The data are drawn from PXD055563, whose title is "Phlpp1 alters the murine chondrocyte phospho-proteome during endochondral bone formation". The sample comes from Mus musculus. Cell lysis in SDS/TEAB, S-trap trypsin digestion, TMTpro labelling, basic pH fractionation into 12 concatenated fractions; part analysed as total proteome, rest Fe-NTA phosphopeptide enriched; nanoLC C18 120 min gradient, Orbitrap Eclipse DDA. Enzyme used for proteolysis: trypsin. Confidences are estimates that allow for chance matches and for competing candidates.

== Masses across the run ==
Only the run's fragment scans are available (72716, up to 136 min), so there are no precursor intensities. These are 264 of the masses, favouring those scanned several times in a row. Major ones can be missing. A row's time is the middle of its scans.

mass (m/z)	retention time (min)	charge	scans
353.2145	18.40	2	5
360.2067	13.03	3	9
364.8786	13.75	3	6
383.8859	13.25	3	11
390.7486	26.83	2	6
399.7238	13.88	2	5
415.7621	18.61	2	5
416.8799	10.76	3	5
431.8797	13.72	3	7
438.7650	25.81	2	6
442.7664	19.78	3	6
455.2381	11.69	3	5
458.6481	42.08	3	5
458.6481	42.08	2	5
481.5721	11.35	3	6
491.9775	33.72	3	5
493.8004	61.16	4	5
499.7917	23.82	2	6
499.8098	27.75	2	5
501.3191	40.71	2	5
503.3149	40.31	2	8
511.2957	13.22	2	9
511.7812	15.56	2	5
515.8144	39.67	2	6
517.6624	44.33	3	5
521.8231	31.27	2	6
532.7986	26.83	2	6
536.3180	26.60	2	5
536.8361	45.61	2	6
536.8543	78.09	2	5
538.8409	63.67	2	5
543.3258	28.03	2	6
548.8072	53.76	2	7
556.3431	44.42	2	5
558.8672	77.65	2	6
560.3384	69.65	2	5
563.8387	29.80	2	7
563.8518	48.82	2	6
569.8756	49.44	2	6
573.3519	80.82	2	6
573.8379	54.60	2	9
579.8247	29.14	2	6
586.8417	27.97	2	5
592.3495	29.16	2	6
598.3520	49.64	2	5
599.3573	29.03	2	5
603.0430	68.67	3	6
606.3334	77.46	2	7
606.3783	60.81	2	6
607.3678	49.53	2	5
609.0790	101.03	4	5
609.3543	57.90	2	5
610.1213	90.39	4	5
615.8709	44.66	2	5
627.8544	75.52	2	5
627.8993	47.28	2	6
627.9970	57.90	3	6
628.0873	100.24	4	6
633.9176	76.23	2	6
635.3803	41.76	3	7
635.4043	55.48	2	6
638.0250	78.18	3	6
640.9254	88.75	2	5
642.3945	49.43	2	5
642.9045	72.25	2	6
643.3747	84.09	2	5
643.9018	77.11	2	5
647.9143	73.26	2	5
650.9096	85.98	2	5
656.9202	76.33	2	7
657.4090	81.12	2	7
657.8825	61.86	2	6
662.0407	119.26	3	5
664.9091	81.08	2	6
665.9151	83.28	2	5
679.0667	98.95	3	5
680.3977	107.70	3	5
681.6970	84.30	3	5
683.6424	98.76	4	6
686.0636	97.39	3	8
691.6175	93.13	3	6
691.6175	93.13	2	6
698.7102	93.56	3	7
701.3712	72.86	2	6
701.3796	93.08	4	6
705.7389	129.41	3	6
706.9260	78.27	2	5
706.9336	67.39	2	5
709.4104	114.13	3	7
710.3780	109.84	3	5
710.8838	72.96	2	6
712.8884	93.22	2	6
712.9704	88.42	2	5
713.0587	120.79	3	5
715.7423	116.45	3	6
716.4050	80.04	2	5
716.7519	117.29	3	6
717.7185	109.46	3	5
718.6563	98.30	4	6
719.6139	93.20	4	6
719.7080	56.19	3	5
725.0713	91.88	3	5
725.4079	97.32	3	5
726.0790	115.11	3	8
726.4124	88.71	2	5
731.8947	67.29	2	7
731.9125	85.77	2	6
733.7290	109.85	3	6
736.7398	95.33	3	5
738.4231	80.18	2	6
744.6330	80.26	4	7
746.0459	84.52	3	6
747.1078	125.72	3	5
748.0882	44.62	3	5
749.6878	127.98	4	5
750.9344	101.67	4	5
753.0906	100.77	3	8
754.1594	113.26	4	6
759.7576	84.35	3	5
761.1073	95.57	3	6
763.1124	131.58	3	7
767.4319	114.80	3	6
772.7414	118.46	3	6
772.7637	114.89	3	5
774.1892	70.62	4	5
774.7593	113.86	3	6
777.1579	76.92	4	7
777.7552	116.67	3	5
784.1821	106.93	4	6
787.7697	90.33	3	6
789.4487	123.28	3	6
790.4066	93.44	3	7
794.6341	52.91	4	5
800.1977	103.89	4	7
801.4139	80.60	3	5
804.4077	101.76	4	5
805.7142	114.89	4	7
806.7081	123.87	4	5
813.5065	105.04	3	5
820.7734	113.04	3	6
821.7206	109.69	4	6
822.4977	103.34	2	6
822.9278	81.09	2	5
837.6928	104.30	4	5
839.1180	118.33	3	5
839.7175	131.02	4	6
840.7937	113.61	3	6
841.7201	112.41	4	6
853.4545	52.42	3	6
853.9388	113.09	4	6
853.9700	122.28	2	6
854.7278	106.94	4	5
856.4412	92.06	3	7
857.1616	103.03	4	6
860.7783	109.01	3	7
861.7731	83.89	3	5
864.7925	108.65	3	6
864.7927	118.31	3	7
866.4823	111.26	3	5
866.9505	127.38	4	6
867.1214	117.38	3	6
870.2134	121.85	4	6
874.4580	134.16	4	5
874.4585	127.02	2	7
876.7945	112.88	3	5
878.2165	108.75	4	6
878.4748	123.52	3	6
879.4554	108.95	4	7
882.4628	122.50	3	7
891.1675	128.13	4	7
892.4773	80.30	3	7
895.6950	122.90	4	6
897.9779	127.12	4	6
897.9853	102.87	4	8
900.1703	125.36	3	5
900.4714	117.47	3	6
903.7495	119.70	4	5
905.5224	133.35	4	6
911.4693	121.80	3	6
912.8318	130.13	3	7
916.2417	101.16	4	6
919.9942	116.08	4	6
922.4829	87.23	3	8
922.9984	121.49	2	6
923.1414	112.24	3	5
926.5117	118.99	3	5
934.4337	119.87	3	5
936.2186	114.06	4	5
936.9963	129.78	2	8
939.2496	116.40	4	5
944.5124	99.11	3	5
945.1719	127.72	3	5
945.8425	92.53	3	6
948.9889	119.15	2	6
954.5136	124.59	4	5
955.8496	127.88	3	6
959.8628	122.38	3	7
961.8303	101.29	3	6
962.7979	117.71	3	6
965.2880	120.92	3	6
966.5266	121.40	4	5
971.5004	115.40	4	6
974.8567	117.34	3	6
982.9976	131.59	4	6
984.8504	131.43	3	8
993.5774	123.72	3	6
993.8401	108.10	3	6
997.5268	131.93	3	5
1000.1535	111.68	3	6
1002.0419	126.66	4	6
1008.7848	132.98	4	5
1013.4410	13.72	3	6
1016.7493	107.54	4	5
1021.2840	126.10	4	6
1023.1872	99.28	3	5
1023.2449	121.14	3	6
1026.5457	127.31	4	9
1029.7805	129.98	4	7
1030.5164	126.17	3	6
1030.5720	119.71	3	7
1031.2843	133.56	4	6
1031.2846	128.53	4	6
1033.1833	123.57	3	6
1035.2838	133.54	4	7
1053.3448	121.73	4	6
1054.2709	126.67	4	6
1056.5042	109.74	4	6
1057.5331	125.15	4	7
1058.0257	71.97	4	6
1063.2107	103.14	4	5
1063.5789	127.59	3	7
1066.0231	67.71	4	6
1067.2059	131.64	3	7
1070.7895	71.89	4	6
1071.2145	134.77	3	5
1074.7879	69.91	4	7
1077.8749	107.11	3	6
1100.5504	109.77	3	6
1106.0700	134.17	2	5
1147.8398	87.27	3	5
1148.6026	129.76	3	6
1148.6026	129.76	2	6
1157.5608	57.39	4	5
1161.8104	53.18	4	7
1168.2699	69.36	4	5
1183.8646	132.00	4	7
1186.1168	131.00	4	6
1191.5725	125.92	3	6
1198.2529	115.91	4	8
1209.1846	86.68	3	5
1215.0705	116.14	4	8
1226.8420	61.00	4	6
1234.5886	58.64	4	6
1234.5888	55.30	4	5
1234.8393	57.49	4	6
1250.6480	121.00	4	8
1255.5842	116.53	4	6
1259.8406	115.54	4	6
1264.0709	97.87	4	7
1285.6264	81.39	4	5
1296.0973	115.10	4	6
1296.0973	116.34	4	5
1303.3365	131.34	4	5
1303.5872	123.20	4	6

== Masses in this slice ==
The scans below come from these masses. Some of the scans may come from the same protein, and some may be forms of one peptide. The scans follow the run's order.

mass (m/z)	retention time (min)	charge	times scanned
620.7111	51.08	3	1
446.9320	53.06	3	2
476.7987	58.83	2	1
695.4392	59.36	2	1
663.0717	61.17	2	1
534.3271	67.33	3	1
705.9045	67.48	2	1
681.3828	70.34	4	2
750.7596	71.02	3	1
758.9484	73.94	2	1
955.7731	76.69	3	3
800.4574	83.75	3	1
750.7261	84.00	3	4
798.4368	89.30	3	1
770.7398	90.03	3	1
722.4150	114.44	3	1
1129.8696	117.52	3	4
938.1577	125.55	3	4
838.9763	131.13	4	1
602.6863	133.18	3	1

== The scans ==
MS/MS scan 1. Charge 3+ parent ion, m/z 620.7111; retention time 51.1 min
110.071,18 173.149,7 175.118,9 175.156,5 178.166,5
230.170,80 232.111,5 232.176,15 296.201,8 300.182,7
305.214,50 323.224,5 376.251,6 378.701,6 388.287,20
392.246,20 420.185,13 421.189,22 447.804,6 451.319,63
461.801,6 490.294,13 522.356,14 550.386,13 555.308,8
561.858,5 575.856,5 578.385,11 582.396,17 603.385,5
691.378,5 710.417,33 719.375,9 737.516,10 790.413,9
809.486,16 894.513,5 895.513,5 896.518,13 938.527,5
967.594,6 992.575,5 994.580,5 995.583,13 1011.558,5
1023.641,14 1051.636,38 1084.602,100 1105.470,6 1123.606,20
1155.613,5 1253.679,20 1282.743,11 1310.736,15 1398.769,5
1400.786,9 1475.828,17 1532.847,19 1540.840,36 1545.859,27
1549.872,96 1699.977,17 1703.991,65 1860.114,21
Interpretation: (+304.21)-K(+304.21)GQEVC(+57.02)VK(+304.21)
Match probability: 99%
From: Eukaryotic translation initiation factor 5B (Eif5b, Q05D44)
Labelled peaks: 305.21 [tag ion] | 451.32 [y(1)] | 461.80 [b(3)++] | 550.39 [y(2)] | 575.86 [b(5)++] | 710.42 [y(3)] | 737.52 [b(1)] | 809.49 [y(4)] | 938.53 [y(5)] | 1023.64 [a(4)] | 1051.64 [b(4)] | 1123.61 [y(7)] | 1282.74 [a(6)] | 1310.74 [b(6)] | 1860.11 [parent]

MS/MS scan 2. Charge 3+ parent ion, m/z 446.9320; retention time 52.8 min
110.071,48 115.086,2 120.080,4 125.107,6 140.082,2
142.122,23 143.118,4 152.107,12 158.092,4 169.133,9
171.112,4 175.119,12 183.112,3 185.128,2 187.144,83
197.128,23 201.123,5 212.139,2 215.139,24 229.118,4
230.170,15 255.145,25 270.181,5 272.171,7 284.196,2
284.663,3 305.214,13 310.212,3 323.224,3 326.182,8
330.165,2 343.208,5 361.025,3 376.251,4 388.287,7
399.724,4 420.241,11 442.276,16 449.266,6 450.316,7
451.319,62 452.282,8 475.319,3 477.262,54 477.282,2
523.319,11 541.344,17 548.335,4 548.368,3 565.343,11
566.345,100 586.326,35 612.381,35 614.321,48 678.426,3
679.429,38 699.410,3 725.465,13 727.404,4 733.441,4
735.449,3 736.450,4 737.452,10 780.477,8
Interpretation: (+304.21)-N(+0.98)GHLAVVAPR
Match probability: 99%
From: Unconventional myosin-Ic (Myo1c, Q9WTI7)
Labelled peaks: 110.07 [imm(H)] | 158.09 [y(1)-NH3] | 175.12 [y(1)] | 255.15 [y(2)-NH3] | 270.18 [AVV internal] | 272.17 [y(2)] | 284.20 [LAV internal] | 305.21 [tag ion] | 326.18 [y(3)-NH3] | 343.21 [y(3)] | 399.72 [b(5)++] | 420.24 [b(1)] | 442.28 [y(4)] | 477.26 [b(2)] | 541.34 [y(5)] | 586.33 [a(3)] | 612.38 [y(6)] | 614.32 [b(3)] | 699.41 [a(4)] | 725.47 [y(7)] | 727.40 [b(4)]

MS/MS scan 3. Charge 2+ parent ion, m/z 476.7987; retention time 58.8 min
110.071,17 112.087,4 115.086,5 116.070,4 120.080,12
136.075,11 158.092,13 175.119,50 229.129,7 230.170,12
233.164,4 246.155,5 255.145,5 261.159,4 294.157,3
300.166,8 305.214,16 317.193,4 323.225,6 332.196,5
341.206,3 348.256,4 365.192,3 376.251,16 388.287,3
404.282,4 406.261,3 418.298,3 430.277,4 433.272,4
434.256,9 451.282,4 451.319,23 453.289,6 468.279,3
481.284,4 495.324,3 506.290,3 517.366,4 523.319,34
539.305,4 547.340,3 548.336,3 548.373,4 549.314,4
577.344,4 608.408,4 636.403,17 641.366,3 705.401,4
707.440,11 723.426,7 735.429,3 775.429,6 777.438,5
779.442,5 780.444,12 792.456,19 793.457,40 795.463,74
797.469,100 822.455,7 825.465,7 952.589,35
Interpretation: no peptide assigned

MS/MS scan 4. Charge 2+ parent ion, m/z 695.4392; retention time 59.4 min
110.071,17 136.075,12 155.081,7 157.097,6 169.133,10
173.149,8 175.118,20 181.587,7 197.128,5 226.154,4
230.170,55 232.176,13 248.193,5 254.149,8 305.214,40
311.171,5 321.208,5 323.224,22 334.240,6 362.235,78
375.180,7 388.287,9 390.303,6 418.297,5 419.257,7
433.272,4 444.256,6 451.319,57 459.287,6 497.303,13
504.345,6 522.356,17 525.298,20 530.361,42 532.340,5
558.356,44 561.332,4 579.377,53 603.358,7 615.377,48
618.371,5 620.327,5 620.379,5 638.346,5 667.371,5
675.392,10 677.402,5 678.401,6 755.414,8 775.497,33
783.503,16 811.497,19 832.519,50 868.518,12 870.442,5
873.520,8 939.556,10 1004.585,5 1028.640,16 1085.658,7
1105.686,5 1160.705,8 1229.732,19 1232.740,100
Interpretation: (+304.21)-GPVGPVGAK(+304.21)
Match probability: 99%
From: Collagen alpha-1(X) chain (Col10a1, Q05306)
Labelled peaks: 155.08 [GP internal] | 157.10 [VG internal] | 169.13 [PV-CO internal] | 197.13 [PV internal] | 254.15 [PVG internal] | 305.21 [tag ion] | 311.17 [GPVG internal] | 334.24 [a(1)] | 362.24 [b(1)] | 451.32 [y(1)] | 459.29 [b(2)] | 504.35 [y(2)-H2O] | 522.36 [y(2)] | 530.36 [a(3)] | 558.36 [b(3)] | 579.38 [y(3)] | 615.38 [b(4)] | 775.50 [y(5)] | 783.50 [a(6)] | 811.50 [b(6)] | 832.52 [y(6)] | 868.52 [b(7)] | 939.56 [b(8)] | 1028.64 [y(8)]

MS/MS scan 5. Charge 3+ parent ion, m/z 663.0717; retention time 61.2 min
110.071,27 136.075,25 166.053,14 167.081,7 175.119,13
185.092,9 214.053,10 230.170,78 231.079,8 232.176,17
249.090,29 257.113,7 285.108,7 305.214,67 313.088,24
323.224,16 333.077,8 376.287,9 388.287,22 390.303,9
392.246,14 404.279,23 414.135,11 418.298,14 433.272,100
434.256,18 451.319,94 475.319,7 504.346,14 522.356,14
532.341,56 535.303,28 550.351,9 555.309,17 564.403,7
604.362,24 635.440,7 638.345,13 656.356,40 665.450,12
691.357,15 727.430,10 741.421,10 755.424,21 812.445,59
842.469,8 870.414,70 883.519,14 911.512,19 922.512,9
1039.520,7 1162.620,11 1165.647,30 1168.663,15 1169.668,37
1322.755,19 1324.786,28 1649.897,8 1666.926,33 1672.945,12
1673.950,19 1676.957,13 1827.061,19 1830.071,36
Interpretation: (+304.21)-LNK(+304.21)ENDTLK(+304.21)
Match probability: 99%
From: Golgi reassembly-stacking protein 1 (Gorasp1, Q91X51)
Labelled peaks: 305.21 [tag ion] | 390.30 [a(1)] | 418.30 [b(1)] | 451.32 [y(1)] | 504.35 [a(2)] | 532.34 [b(2)] | 564.40 [y(2)] | 604.36 [b(5)++] | 665.45 [y(3)] | 1322.76 [b(6)]

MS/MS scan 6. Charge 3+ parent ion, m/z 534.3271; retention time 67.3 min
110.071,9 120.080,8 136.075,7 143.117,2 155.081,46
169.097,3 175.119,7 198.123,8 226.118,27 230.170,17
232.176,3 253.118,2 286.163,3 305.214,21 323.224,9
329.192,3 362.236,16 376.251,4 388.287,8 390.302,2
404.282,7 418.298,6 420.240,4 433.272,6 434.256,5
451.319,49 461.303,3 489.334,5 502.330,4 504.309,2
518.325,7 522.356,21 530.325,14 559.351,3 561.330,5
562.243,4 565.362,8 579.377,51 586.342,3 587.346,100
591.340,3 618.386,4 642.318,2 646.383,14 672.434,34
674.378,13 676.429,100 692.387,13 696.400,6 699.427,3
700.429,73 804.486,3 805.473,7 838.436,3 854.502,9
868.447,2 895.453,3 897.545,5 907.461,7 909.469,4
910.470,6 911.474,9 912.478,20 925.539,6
Interpretation: (+304.21)-GPAGLPGAPGAK(+304.21)
Match probability: 99%
From: Collagen alpha-1(X) chain (Col10a1, Q05306)
Labelled peaks: 155.08 [PG internal] | 169.10 [PA internal] | 226.12 [PAG internal] | 305.21 [tag ion] | 362.24 [b(1)] | 451.32 [y(1)] | 502.33 [a(3)] | 522.36 [y(2)] | 530.33 [b(3)] | 559.35 [a(4)] | 579.38 [y(3)] | 587.35 [b(4)] | 672.43 [a(5)] | 676.43 [y(4)] | 700.43 [b(5)] | 804.49 [y(6)] | 854.50 [b(7)] | 897.55 [a(8)] | 925.54 [b(8)]

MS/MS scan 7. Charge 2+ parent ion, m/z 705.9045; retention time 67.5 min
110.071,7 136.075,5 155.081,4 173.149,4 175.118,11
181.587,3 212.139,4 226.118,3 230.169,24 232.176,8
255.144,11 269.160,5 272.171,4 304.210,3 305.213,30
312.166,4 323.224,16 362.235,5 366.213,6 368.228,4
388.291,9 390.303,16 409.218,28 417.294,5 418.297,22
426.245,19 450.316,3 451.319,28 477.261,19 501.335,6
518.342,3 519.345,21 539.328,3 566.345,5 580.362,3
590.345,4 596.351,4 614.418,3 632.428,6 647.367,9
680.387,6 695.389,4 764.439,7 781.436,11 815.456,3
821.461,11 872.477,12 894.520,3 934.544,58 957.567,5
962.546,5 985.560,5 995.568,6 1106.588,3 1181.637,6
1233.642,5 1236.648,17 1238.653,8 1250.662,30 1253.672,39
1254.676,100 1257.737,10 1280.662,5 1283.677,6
Interpretation: (+304.21)-GDIGPAGLPGPR
Match probability: 99%
From: Collagen alpha-1(X) chain (Col10a1, Q05306)
Labelled peaks: 175.12 [y(1)] | 226.12 [GPA internal] | 255.14 [y(2)-NH3] | 272.17 [y(2)] | 305.21 [tag ion] | 312.17 [y(3)-NH3] | 362.24 [b(1)] | 409.22 [y(4)-NH3] | 426.25 [y(4)] | 477.26 [b(2)] | 539.33 [y(5)] | 590.35 [b(3)] | 596.35 [y(6)] | 647.37 [b(4)] | 764.44 [y(8)] | 815.46 [b(6)] | 821.46 [y(9)] | 872.48 [b(7)] | 934.54 [y(10)] | 957.57 [a(8)] | 985.56 [b(8)]

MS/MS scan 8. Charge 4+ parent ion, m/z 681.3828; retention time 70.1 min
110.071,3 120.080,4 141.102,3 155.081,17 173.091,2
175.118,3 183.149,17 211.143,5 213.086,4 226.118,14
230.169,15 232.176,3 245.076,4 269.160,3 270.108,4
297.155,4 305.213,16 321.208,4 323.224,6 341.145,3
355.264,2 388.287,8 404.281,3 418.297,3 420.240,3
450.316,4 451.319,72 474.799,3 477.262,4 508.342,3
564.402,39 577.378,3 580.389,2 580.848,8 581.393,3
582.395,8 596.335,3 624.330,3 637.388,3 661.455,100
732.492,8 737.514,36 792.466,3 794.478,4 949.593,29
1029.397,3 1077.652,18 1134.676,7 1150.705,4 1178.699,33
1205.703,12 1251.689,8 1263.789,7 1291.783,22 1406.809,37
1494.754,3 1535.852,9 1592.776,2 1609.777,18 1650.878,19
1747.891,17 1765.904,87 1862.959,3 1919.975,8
Interpretation: (+304.21)-K(+304.21)PDQTLDEDDPGAAPLK(+304.21)
Match probability: 99%
From: Basigin (Bsg, P18572)
Labelled peaks: 155.08 [PG internal] | 183.15 [PL-CO internal] | 211.14 [PL internal] | 213.09 [PD internal] | 226.12 [PGA internal] | 245.08 [DE internal] | 270.11 [DPG internal] | 297.16 [PGAA internal] | 305.21 [tag ion] | 341.15 [PDQ internal] | 451.32 [y(1)] | 564.40 [y(2)] | 580.85 [b(5)-H2O++] | 637.39 [b(6)-H2O++] | 661.46 [y(3)] | 732.49 [y(4)] | 737.51 [b(1)] | 949.59 [b(3)] | 1077.65 [b(4)] | 1150.71 [a(5)] | 1178.70 [b(5)] | 1263.79 [a(6)] | 1291.78 [b(6)] | 1406.81 [b(7)] | 1535.85 [b(8)] | 1650.88 [b(9)] | 1747.89 [b(10)-H2O] | 1765.90 [b(10)] | 1862.96 [b(11)] | 1919.98 [b(12)]

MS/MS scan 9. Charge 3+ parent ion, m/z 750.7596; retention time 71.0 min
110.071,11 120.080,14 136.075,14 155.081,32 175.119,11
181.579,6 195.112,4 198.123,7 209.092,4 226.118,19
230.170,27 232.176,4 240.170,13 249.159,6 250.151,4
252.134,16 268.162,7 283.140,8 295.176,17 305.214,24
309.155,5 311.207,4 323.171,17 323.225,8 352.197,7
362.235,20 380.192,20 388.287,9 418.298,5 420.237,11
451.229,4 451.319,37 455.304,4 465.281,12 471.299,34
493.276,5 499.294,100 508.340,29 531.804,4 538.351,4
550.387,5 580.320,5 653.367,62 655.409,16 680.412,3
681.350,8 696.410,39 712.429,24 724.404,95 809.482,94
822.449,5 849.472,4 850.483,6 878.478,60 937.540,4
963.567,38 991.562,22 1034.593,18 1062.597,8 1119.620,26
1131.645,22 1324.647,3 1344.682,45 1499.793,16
Interpretation: (+304.21)-GHPGAPGIAGPPGAPGFGK(+304.21)
Match probability: 99%
From: Collagen alpha-1(X) chain (Col10a1, Q05306)
Labelled peaks: 110.07 [imm(H)] | 120.08 [imm(F)] | 155.08 [PG internal] | 195.11 [PP internal] | 226.12 [PGA internal] | 250.15 [b(2)++] | 252.13 [GPP internal] | 283.14 [GAPG internal] | 305.21 [tag ion] | 309.16 [GPPG internal] | 323.17 [PGAP internal] | 362.24 [b(1)] | 380.19 [PGAPG internal] | 451.32 [y(1)] | 471.30 [a(2)] | 493.28 [PGAPGI internal] | 499.29 [b(2)] | 508.34 [y(2)] | 531.80 [b(9)++] | 653.37 [b(4)] | 655.41 [y(3)] | 696.41 [a(5)] | 712.43 [y(4)] | 724.40 [b(5)] | 809.48 [y(5)] | 850.48 [a(7)] | 878.48 [b(7)] | 937.54 [y(7)] | 963.57 [a(8)] | 991.56 [b(8)] | 1034.59 [y(8)] | 1062.60 [b(9)] | 1119.62 [b(10)] | 1131.65 [y(9)]

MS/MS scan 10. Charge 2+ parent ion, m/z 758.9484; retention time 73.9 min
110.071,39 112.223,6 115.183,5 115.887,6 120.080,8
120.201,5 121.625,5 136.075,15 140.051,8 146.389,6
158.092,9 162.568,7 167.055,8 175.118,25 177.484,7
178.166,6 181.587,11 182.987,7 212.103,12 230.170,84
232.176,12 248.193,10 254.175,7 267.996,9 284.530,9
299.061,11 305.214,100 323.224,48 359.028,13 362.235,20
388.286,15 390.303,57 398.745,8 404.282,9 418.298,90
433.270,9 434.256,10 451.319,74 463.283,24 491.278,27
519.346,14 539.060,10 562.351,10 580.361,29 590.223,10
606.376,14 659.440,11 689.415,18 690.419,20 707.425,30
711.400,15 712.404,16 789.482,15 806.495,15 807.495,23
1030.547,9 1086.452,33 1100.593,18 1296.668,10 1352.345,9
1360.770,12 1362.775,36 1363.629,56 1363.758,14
Interpretation: (+304.21)-LTSTVMEK(+304.21)
Match probability: 99%
From: Cell division cycle protein 16 homolog (Cdc16, Q8R349)
Labelled peaks: 305.21 [tag ion] | 390.30 [a(1)] | 418.30 [b(1)] | 451.32 [y(1)] | 519.35 [b(2)] | 562.35 [y(2)-H2O] | 580.36 [y(2)] | 606.38 [b(3)] | 689.42 [b(4)-H2O] | 707.43 [b(4)] | 711.40 [y(3)] | 806.50 [b(5)]

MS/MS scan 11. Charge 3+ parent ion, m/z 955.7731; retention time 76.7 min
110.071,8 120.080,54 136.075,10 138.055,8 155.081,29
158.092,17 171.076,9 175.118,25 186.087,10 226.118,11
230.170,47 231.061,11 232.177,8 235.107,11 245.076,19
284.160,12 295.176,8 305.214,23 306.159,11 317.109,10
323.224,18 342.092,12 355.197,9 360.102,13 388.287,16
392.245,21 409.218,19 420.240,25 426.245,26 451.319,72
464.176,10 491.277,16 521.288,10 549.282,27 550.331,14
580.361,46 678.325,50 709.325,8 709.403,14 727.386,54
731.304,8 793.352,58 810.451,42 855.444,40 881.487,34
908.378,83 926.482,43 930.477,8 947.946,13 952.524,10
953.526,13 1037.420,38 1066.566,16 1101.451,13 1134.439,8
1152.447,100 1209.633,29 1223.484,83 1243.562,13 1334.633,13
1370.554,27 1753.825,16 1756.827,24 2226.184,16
Interpretation: (+304.21)-DEEDDEDAFSDNINAATEEK(+304.21)
Match probability: 99%
From: Isoform 2 of Cationic amino acid transporter 2 (Slc7a2, P18581-2) (or a close relative)
Labelled peaks: 120.08 [imm(F)] | 158.09 [NA-CO internal] | 186.09 [NA internal] | 231.06 [DD internal] | 235.11 [FS internal] | 245.08 [ED internal] | 305.21 [tag ion] | 317.11 [SDN internal] | 342.09 [EDD-H2O internal] | 360.10 [EDD internal] | 392.25 [a(1)] | 420.24 [b(1)] | 451.32 [y(1)] | 464.18 [FSDN internal] | 521.29 [a(2)] | 549.28 [b(2)] | 580.36 [y(2)] | 678.33 [b(3)] | 709.40 [y(3)] | 793.35 [b(4)] | 810.45 [y(4)] | 881.49 [y(5)] | 908.38 [b(5)] | 952.52 [y(6)] | 1037.42 [b(6)] | 1066.57 [y(7)] | 1134.44 [b(7)-H2O] | 1152.45 [b(7)] | 1223.48 [b(8)] | 1370.55 [b(9)]

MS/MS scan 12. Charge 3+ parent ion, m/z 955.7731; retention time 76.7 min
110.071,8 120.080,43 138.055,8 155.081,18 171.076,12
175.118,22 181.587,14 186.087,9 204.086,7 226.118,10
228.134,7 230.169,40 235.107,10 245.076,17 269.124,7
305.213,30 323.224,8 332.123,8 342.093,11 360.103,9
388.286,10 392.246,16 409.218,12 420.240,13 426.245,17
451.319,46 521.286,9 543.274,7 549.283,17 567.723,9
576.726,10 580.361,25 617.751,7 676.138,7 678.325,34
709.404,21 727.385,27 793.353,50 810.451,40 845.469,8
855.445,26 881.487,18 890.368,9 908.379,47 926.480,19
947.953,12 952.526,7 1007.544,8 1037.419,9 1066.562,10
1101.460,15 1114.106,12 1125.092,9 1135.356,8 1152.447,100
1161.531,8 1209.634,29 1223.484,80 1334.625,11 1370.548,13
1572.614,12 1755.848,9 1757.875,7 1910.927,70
Same precursor as scan 11 and at about the same time. The peaks in common include scan 11's b(9), y(1), y(2), y(3), y(4), y(5), y(6) and y(7).
Interpretation: (+304.21)-DEEDDEDAFSDNINAATEEK(+304.21)
Match probability: 99%
From: Isoform 2 of Cationic amino acid transporter 2 (Slc7a2, P18581-2) (or a close relative)
Labelled peaks: 120.08 [imm(F)] | 186.09 [NA internal] | 228.13 [NI internal] | 235.11 [FS internal] | 245.08 [ED internal] | 305.21 [tag ion] | 342.09 [EDD-H2O internal] | 360.10 [EDD internal] | 392.25 [a(1)] | 420.24 [b(1)] | 451.32 [y(1)] | 521.29 [a(2)] | 549.28 [b(2)] | 580.36 [y(2)] | 678.33 [b(3)] | 709.40 [y(3)] | 793.35 [b(4)] | 810.45 [y(4)] | 881.49 [y(5)] | 890.37 [b(5)-H2O] | 908.38 [b(5)] | 952.53 [y(6)] | 1037.42 [b(6)] | 1066.56 [y(7)] | 1152.45 [b(7)] | 1223.48 [b(8)] | 1370.55 [b(9)] | 1572.61 [b(11)]

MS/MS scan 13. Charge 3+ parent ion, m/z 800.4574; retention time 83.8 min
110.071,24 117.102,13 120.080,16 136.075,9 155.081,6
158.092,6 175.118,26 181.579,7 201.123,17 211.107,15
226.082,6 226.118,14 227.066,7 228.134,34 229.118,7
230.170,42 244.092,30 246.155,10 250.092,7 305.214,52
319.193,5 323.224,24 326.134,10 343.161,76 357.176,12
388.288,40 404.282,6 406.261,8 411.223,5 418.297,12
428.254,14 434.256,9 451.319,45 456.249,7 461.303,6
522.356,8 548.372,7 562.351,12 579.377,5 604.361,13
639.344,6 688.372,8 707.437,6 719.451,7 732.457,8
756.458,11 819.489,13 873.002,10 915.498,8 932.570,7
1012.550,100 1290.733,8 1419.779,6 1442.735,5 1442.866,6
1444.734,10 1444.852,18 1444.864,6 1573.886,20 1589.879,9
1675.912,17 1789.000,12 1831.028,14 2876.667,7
Interpretation: VQDILSGIEK(+304.21)PQVSNIQAR
Match probability: 99%
From: Fibronectin type III domain-containing protein 3B (Fndc3b, Q6NWW9)
Labelled peaks: 158.09 [y(1)-NH3] | 175.12 [y(1)] | 211.11 [b(2)-NH3] | 228.13 [b(2)] | 246.16 [y(2)] | 305.21 [tag ion] | 326.13 [b(3)-NH3] | 343.16 [b(3)] | 357.18 [QDI internal] | 456.25 [b(4)] | 639.34 [PQVSNI internal] | 688.37 [y(6)] | 732.46 [GIEK(+304.21) internal] | 915.50 [y(8)] | 1012.55 [y(9)] | 1444.85 [y(10)] | 1573.89 [y(11)] | 1831.03 [y(14)]

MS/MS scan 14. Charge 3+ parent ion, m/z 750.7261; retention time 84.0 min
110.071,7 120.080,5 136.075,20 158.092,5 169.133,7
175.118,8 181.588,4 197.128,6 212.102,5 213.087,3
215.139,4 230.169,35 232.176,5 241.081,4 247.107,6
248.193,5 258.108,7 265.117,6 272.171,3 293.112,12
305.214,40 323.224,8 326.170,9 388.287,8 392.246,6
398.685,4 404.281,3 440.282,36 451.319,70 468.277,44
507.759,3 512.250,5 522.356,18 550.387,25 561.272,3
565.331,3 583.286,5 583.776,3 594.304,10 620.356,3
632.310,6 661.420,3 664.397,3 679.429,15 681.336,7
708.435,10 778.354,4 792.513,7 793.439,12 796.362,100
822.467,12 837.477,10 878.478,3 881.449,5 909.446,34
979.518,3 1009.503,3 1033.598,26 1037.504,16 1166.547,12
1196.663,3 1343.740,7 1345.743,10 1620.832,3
Interpretation: (+304.21)-SSDSDLQEYELEVK(+304.21)
Match probability: 99%
From: Fibronectin type III domain-containing protein 3B (Fndc3b, Q6NWW9)
Labelled peaks: 136.08 [imm(Y)] | 258.11 [QE internal] | 265.12 [EY-CO internal] | 293.11 [EY internal] | 305.21 [tag ion] | 392.25 [b(1)] | 451.32 [y(1)] | 550.39 [y(2)] | 594.30 [b(3)] | 661.42 [y(3)-H2O] | 679.43 [y(3)] | 681.34 [b(4)] | 778.35 [b(5)-H2O] | 792.51 [y(4)] | 796.36 [b(5)] | 881.45 [a(6)] | 909.45 [b(6)] | 1009.50 [a(7)] | 1037.50 [b(7)] | 1166.55 [b(8)]

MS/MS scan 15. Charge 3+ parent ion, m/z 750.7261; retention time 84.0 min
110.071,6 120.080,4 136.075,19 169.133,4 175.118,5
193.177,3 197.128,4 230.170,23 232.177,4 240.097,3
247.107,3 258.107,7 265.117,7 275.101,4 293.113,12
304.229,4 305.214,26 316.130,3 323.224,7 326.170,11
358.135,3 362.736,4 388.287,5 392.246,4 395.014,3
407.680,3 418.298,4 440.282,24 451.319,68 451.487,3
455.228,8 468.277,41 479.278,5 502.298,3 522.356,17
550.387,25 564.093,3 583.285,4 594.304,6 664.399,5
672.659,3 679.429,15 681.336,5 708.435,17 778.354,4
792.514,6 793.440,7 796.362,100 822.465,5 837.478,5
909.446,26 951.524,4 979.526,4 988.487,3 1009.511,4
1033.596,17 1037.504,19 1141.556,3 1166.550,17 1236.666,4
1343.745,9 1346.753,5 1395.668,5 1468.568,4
Same precursor as scan 14 and at about the same time. The peaks in common include that scan's b(5), b(6), b(7), b(8), y(1), y(2), y(3) and y(4).
Interpretation: (+304.21)-SSDSDLQEYELEVK(+304.21)
Match probability: 99%
From: Fibronectin type III domain-containing protein 3B (Fndc3b, Q6NWW9)
Labelled peaks: 136.08 [imm(Y)] | 240.10 [QE-H2O internal] | 258.11 [QE internal] | 265.12 [EY-CO internal] | 275.10 [EY-H2O internal] | 293.11 [EY internal] | 305.21 [tag ion] | 392.25 [b(1)] | 451.32 [y(1)] | 479.28 [b(2)] | 550.39 [y(2)] | 594.30 [b(3)] | 679.43 [y(3)] | 681.34 [b(4)] | 778.35 [b(5)-H2O] | 792.51 [y(4)] | 796.36 [b(5)] | 909.45 [b(6)] | 1009.51 [a(7)] | 1037.50 [b(7)] | 1166.55 [b(8)]

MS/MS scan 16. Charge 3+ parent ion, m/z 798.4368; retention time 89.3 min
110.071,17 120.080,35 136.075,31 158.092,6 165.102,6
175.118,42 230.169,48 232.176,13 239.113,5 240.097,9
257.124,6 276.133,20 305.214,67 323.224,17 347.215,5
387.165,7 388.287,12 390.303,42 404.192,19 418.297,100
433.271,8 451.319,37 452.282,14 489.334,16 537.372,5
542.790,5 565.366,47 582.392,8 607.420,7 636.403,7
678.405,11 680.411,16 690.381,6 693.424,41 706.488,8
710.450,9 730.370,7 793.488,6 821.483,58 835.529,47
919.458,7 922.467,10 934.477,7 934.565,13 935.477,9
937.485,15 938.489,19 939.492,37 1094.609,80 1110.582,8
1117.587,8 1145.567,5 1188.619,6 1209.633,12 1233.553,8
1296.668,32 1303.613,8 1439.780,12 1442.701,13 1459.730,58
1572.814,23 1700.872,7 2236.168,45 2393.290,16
Interpretation: (+304.21)-LFQQIYSDGSDEVK(+304.21)R
Match probability: 99%
From: Protein SGT1 homolog (Sugt1, Q9CX34)
Labelled peaks: 120.08 [imm(F)] | 136.08 [imm(Y)] | 158.09 [y(1)-NH3] | 175.12 [y(1)] | 257.12 [QQ internal] | 276.13 [FQ internal] | 305.21 [tag ion] | 390.30 [a(1)] | 404.19 [FQQ internal] | 418.30 [b(1)] | 537.37 [a(2)] | 565.37 [b(2)] | 607.42 [y(2)] | 693.42 [b(3)] | 706.49 [y(3)] | 730.37 [y(10)++] | 793.49 [a(4)] | 821.48 [b(4)] | 835.53 [y(4)] | 934.57 [b(5)] | 1094.61 [y(7)] | 1209.63 [y(8)] | 1296.67 [y(9)] | 1442.70 [y(10)-NH3] | 1459.73 [y(10)] | 1572.81 [y(11)] | 1700.87 [y(12)] | 2393.29 [parent]

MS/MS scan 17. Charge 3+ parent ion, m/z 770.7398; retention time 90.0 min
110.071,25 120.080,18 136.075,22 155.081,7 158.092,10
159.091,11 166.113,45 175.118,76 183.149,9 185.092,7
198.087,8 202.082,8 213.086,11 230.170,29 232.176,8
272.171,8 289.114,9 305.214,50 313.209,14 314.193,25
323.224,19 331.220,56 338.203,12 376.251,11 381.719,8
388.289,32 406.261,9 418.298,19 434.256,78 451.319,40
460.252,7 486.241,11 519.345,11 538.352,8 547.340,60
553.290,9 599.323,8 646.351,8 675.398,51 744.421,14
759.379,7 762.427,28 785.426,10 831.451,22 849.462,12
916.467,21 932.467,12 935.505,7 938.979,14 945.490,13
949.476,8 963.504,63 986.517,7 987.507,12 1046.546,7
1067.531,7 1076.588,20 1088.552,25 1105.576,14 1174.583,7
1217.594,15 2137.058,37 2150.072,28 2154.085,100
Interpretation: (+304.21)-EIQSSNLETAMSVIGDRR
Match probability: 99%
From: Huntingtin-interacting protein K (Hypk, Q9CR41)
Labelled peaks: 158.09 [y(1)-NH3] | 166.11 [y(2)++] | 175.12 [y(1)] | 202.08 [SN internal] | 289.11 [SSN internal] | 305.21 [tag ion] | 313.21 [y(2)-H2O] | 314.19 [y(2)-NH3] | 331.22 [y(2)] | 406.26 [a(1)] | 434.26 [b(1)] | 486.24 [y(4)-NH3] | 519.35 [a(2)] | 547.34 [b(2)] | 553.29 [y(10)++] | 599.32 [y(5)-NH3] | 675.40 [b(3)] | 744.42 [b(4)-H2O] | 762.43 [b(4)] | 785.43 [y(7)-NH3] | 831.45 [b(5)-H2O] | 849.46 [b(5)] | 916.47 [y(8)-NH3] | 935.51 [a(6)] | 938.98 [y(17)++] | 945.49 [b(6)-H2O] | 963.50 [b(6)] | 986.52 [y(9)-H2O] | 987.51 [y(9)-NH3] | 1076.59 [b(7)] | 1088.55 [y(10)-NH3] | 1105.58 [y(10)] | 1217.59 [y(11)-NH3]

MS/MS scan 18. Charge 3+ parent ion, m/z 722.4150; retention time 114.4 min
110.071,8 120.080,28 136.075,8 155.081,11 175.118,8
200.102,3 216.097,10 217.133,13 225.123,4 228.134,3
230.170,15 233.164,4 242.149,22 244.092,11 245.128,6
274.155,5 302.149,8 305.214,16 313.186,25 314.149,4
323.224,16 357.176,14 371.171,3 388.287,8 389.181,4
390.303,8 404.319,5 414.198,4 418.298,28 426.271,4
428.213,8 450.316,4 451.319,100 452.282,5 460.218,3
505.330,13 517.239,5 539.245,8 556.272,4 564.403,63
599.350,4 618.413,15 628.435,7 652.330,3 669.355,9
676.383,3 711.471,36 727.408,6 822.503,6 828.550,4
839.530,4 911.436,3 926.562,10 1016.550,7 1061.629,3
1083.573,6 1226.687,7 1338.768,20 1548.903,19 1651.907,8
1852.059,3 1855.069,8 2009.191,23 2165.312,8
Interpretation: IQAINEIGVGPFSQFIK(+304.21)
Match probability: 99%
From: Fibronectin type III domain-containing protein 3B (Fndc3b, Q6NWW9)
Labelled peaks: 120.08 [imm(F)] | 155.08 [GP internal] | 200.10 [QA internal] | 216.10 [SQ internal] | 217.13 [PF-CO internal] | 225.12 [b(2)-NH3] | 228.13 [IN internal] | 242.15 [b(2)] | 244.09 [NE internal] | 245.13 [PF internal] | 302.15 [GPF internal] | 305.21 [tag ion] | 313.19 [b(3)] | 357.18 [INE internal] | 389.18 [GPFS internal] | 414.20 [NEIG internal] | 426.27 [b(4)] | 428.21 [AINE internal] | 451.32 [y(1)] | 460.22 [PFSQ internal] | 564.40 [y(2)] | 652.33 [b(6)-NH3] | 669.36 [b(6)] | 711.47 [y(3)] | 822.50 [y(4)-NH3] | 839.53 [y(4)] | 926.56 [y(5)]

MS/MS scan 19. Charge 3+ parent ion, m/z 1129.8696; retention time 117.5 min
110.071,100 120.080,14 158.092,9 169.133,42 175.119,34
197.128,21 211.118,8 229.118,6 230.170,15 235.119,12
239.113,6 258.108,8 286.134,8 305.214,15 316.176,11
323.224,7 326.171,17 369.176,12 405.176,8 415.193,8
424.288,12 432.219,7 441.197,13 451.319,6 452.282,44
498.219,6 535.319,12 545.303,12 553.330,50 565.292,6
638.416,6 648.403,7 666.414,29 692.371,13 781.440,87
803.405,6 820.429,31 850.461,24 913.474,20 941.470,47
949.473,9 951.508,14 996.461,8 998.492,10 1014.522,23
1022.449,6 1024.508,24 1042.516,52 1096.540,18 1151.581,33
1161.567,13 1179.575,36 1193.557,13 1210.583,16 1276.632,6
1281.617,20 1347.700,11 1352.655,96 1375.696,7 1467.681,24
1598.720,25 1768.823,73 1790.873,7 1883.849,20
Interpretation: (+304.21)-FTLDC(+57.02)THPVEDGIMDAANFEQFLQER
Match probability: 99%
From: Large ribosomal subunit protein eL22 (Rpl22, P67984)
Labelled peaks: 110.07 [imm(H)] | 120.08 [imm(F)] | 158.09 [y(1)-NH3] | 169.13 [PV-CO internal] | 175.12 [y(1)] | 197.13 [PV internal] | 211.12 [TH-CO internal] | 229.12 [LD internal] | 235.12 [HP internal] | 239.11 [TH internal] | 258.11 [EQ internal] | 305.21 [tag ion] | 326.17 [PVE internal] | 405.18 [FEQ internal] | 415.19 [y(3)-NH3] | 424.29 [a(1)] | 432.22 [y(3)] | 441.20 [PVED internal] | 452.28 [b(1)] | 498.22 [PVEDG internal] | 535.32 [b(2)-H2O] | 545.30 [y(4)] | 553.33 [b(2)] | 638.42 [a(3)] | 648.40 [b(3)-H2O] | 666.41 [b(3)] | 692.37 [y(5)] | 781.44 [b(4)] | 803.41 [y(6)-NH3] | 820.43 [y(6)] | 913.47 [a(5)] | 941.47 [b(5)] | 949.47 [y(7)] | 1014.52 [a(6)] | 1024.51 [b(6)-H2O] | 1042.52 [b(6)] | 1096.54 [y(8)] | 1151.58 [a(7)] | 1161.57 [b(7)-H2O] | 1179.58 [b(7)] | 1193.56 [y(9)-NH3] | 1210.58 [y(9)] | 1276.63 [b(8)] | 1281.62 [y(10)] | 1347.70 [a(9)] | 1352.66 [y(11)] | 1375.70 [b(9)] | 1467.68 [y(12)] | 1598.72 [y(13)] | 1768.82 [y(15)] | 1883.85 [y(16)]

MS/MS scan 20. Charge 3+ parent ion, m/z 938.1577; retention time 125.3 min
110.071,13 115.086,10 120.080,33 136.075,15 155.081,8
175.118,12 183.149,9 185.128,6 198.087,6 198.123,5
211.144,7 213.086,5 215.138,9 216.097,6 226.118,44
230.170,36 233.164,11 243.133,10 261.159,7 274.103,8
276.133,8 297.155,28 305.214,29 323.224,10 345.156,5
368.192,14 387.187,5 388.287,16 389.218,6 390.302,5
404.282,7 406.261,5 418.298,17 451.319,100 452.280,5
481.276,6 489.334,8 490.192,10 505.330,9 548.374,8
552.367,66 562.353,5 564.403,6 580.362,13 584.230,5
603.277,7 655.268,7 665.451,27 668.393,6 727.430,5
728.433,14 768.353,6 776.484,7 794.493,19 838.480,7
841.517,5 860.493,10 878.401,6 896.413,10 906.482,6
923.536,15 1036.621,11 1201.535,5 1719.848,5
Interpretation: LFQSFSDALIDGDPQAALEELTK(+304.21)
Match probability: 90%
From: Protein SGT1 homolog (Sugt1, Q9CX34)
Labelled peaks: 120.08 [imm(F)] | 233.16 [a(2)] | 261.16 [b(2)] | 274.10 [SDA internal] | 297.16 [PQA internal] | 305.21 [tag ion] | 368.19 [PQAA internal] | 387.19 [SDAL internal] | 389.22 [b(3)] | 451.32 [y(1)] | 481.28 [PQAAL internal] | 552.37 [y(2)] | 665.45 [y(3)] | 776.48 [y(4)-H2O] | 794.49 [y(4)] | 878.40 [b(8)-H2O] | 896.41 [b(8)] | 923.54 [y(5)] | 1036.62 [y(6)]

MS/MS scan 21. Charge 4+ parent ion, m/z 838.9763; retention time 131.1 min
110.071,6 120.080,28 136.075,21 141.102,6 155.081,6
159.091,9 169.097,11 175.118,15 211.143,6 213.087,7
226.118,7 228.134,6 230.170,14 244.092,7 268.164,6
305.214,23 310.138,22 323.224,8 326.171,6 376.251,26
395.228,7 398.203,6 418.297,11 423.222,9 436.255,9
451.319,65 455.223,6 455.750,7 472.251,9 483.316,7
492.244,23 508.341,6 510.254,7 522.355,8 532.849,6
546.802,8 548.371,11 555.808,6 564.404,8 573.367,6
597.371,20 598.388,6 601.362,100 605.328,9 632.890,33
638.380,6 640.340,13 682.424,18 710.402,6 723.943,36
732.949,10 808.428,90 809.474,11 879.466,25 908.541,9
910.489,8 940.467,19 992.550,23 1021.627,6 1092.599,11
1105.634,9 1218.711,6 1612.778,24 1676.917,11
Interpretation: (+304.21)-APQPPDLSLLAYEPLGPALLLAPAPAPAER
Match probability: 90%
From: Zinc finger protein 219 (Znf219, Q6IQX8)
Labelled peaks: 136.08 [imm(Y)] | 175.12 [y(1)] | 226.12 [GPA internal] | 268.16 [PLG internal] | 305.21 [tag ion] | 310.14 [PPD internal] | 326.17 [PDL internal] | 376.25 [b(1)] | 423.22 [PPDL internal] | 436.26 [PLGPA internal] | 455.22 [y(4)-NH3] | 472.25 [y(4)] | 510.25 [PPDLS internal] | 573.37 [a(3)] | 601.36 [b(3)] | 640.34 [y(6)] | 808.43 [y(8)] | 879.47 [y(9)] | 910.49 [b(6)] | 992.55 [y(10)] | 1092.60 [b(8)-H2O] | 1105.63 [y(11)] | 1218.71 [y(12)]

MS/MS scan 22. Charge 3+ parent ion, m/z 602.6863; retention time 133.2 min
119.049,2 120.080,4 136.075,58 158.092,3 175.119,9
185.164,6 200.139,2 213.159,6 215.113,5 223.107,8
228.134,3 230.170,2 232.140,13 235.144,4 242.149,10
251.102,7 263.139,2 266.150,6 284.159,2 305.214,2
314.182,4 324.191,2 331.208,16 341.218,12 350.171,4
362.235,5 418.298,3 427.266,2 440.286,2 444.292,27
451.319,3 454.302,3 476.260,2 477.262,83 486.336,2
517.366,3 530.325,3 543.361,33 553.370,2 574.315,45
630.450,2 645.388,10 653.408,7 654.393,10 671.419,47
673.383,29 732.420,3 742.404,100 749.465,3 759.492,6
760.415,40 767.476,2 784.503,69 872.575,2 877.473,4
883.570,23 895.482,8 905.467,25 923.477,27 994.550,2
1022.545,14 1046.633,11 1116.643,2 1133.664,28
Interpretation: (+304.21)-GDPVSYVLQVLVGR
Match probability: 99%
From: Fibronectin type III domain-containing protein 3B (Fndc3b, Q6NWW9)
Labelled peaks: 136.08 [imm(Y)] | 158.09 [y(1)-NH3] | 175.12 [y(1)] | 185.16 [VL-CO internal] | 200.14 [QV-CO internal] | 213.16 [VL internal] | 215.11 [y(2)-NH3] | 223.11 [SY-CO internal] | 228.13 [QV internal] | 232.14 [y(2)] | 235.14 [YV-CO internal] | 242.15 [LQ internal] | 251.10 [SY internal] | 263.14 [YV internal] | 266.15 [PVS-H2O internal] | 284.16 [PVS internal] | 305.21 [tag ion] | 314.18 [y(3)-NH3] | 331.21 [y(3)] | 341.22 [VLQ internal] | 350.17 [VSY internal] | 362.24 [b(1)] | 427.27 [y(4)-NH3] | 440.29 [VLQV internal] | 444.29 [y(4)] | 454.30 [LQVL internal] | 477.26 [b(2)] | 543.36 [y(5)] | 574.32 [b(3)] | 645.39 [a(4)] | 654.39 [y(6)-NH3] | 671.42 [y(6)] | 673.38 [b(4)] | 732.42 [a(5)] | 742.40 [b(5)-H2O] | 760.42 [b(5)] | 767.48 [y(7)-NH3] | 784.50 [y(7)] | 883.57 [y(8)] | 895.48 [a(6)] | 905.47 [b(6)-H2O] | 923.48 [b(6)] | 994.55 [a(7)] | 1022.55 [b(7)] | 1046.63 [y(9)] | 1116.64 [y(10)-NH3] | 1133.66 [y(10)]

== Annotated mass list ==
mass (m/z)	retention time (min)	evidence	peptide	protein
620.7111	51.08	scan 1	(+304.21)-K(+304.21)GQEVC(+57.02)VK(+304.21)	Eif5b
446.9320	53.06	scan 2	(+304.21)-N(+0.98)GHLAVVAPR	Myo1c
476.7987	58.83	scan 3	not assigned	-
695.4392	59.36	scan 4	(+304.21)-GPVGPVGAK(+304.21)	Col10a1
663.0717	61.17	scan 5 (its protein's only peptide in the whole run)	(+304.21)-LNK(+304.21)ENDTLK(+304.21)	Gorasp1 (rests on one peptide)
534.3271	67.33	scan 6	(+304.21)-GPAGLPGAPGAK(+304.21)	Col10a1
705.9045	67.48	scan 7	(+304.21)-GDIGPAGLPGPR	Col10a1
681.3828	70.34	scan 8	(+304.21)-K(+304.21)PDQTLDEDDPGAAPLK(+304.21)	Bsg
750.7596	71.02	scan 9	(+304.21)-GHPGAPGIAGPPGAPGFGK(+304.21)	Col10a1
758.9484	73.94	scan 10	(+304.21)-LTSTVMEK(+304.21)	Cdc16
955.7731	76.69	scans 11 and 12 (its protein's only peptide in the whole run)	(+304.21)-DEEDDEDAFSDNINAATEEK(+304.21)	Slc7a2 (or a close relative) (rests on one peptide)
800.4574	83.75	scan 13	VQDILSGIEK(+304.21)PQVSNIQAR	Fndc3b
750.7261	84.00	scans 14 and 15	(+304.21)-SSDSDLQEYELEVK(+304.21)	Fndc3b
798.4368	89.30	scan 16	(+304.21)-LFQQIYSDGSDEVK(+304.21)R	Sugt1
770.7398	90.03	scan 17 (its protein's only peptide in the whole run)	(+304.21)-EIQSSNLETAMSVIGDRR	Hypk (rests on one peptide)
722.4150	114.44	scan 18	IQAINEIGVGPFSQFIK(+304.21)	Fndc3b
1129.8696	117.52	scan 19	(+304.21)-FTLDC(+57.02)THPVEDGIMDAANFEQFLQER	Rpl22
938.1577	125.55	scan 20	LFQSFSDALIDGDPQAALEELTK(+304.21)	Sugt1
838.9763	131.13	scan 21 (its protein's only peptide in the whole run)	(+304.21)-APQPPDLSLLAYEPLGPALLLAPAPAPAER	Znf219 (rests on one peptide)
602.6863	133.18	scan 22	(+304.21)-GDPVSYVLQVLVGR	Fndc3b

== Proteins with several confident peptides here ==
- Scans 4, 6, 7 and 9: 4 peptides of Collagen alpha-1(X) chain (Col10a1, Q05306). These scans cover residues 127-138, 282-300, 311-322 and 422-430 of its 680 residues.
- Scans 13, 14, 15, 18 and 22: 4 peptides of Fibronectin type III domain-containing protein 3B (Fndc3b, Q6NWW9). These scans cover residues 260-273, 275-293, 938-954 and 1085-1098 of its 1207 residues.
- Scans 16 and 20: 2 peptides of Protein SGT1 homolog (Sugt1, Q9CX34). These scans cover residues 14-36 and 283-297 of its 336 residues.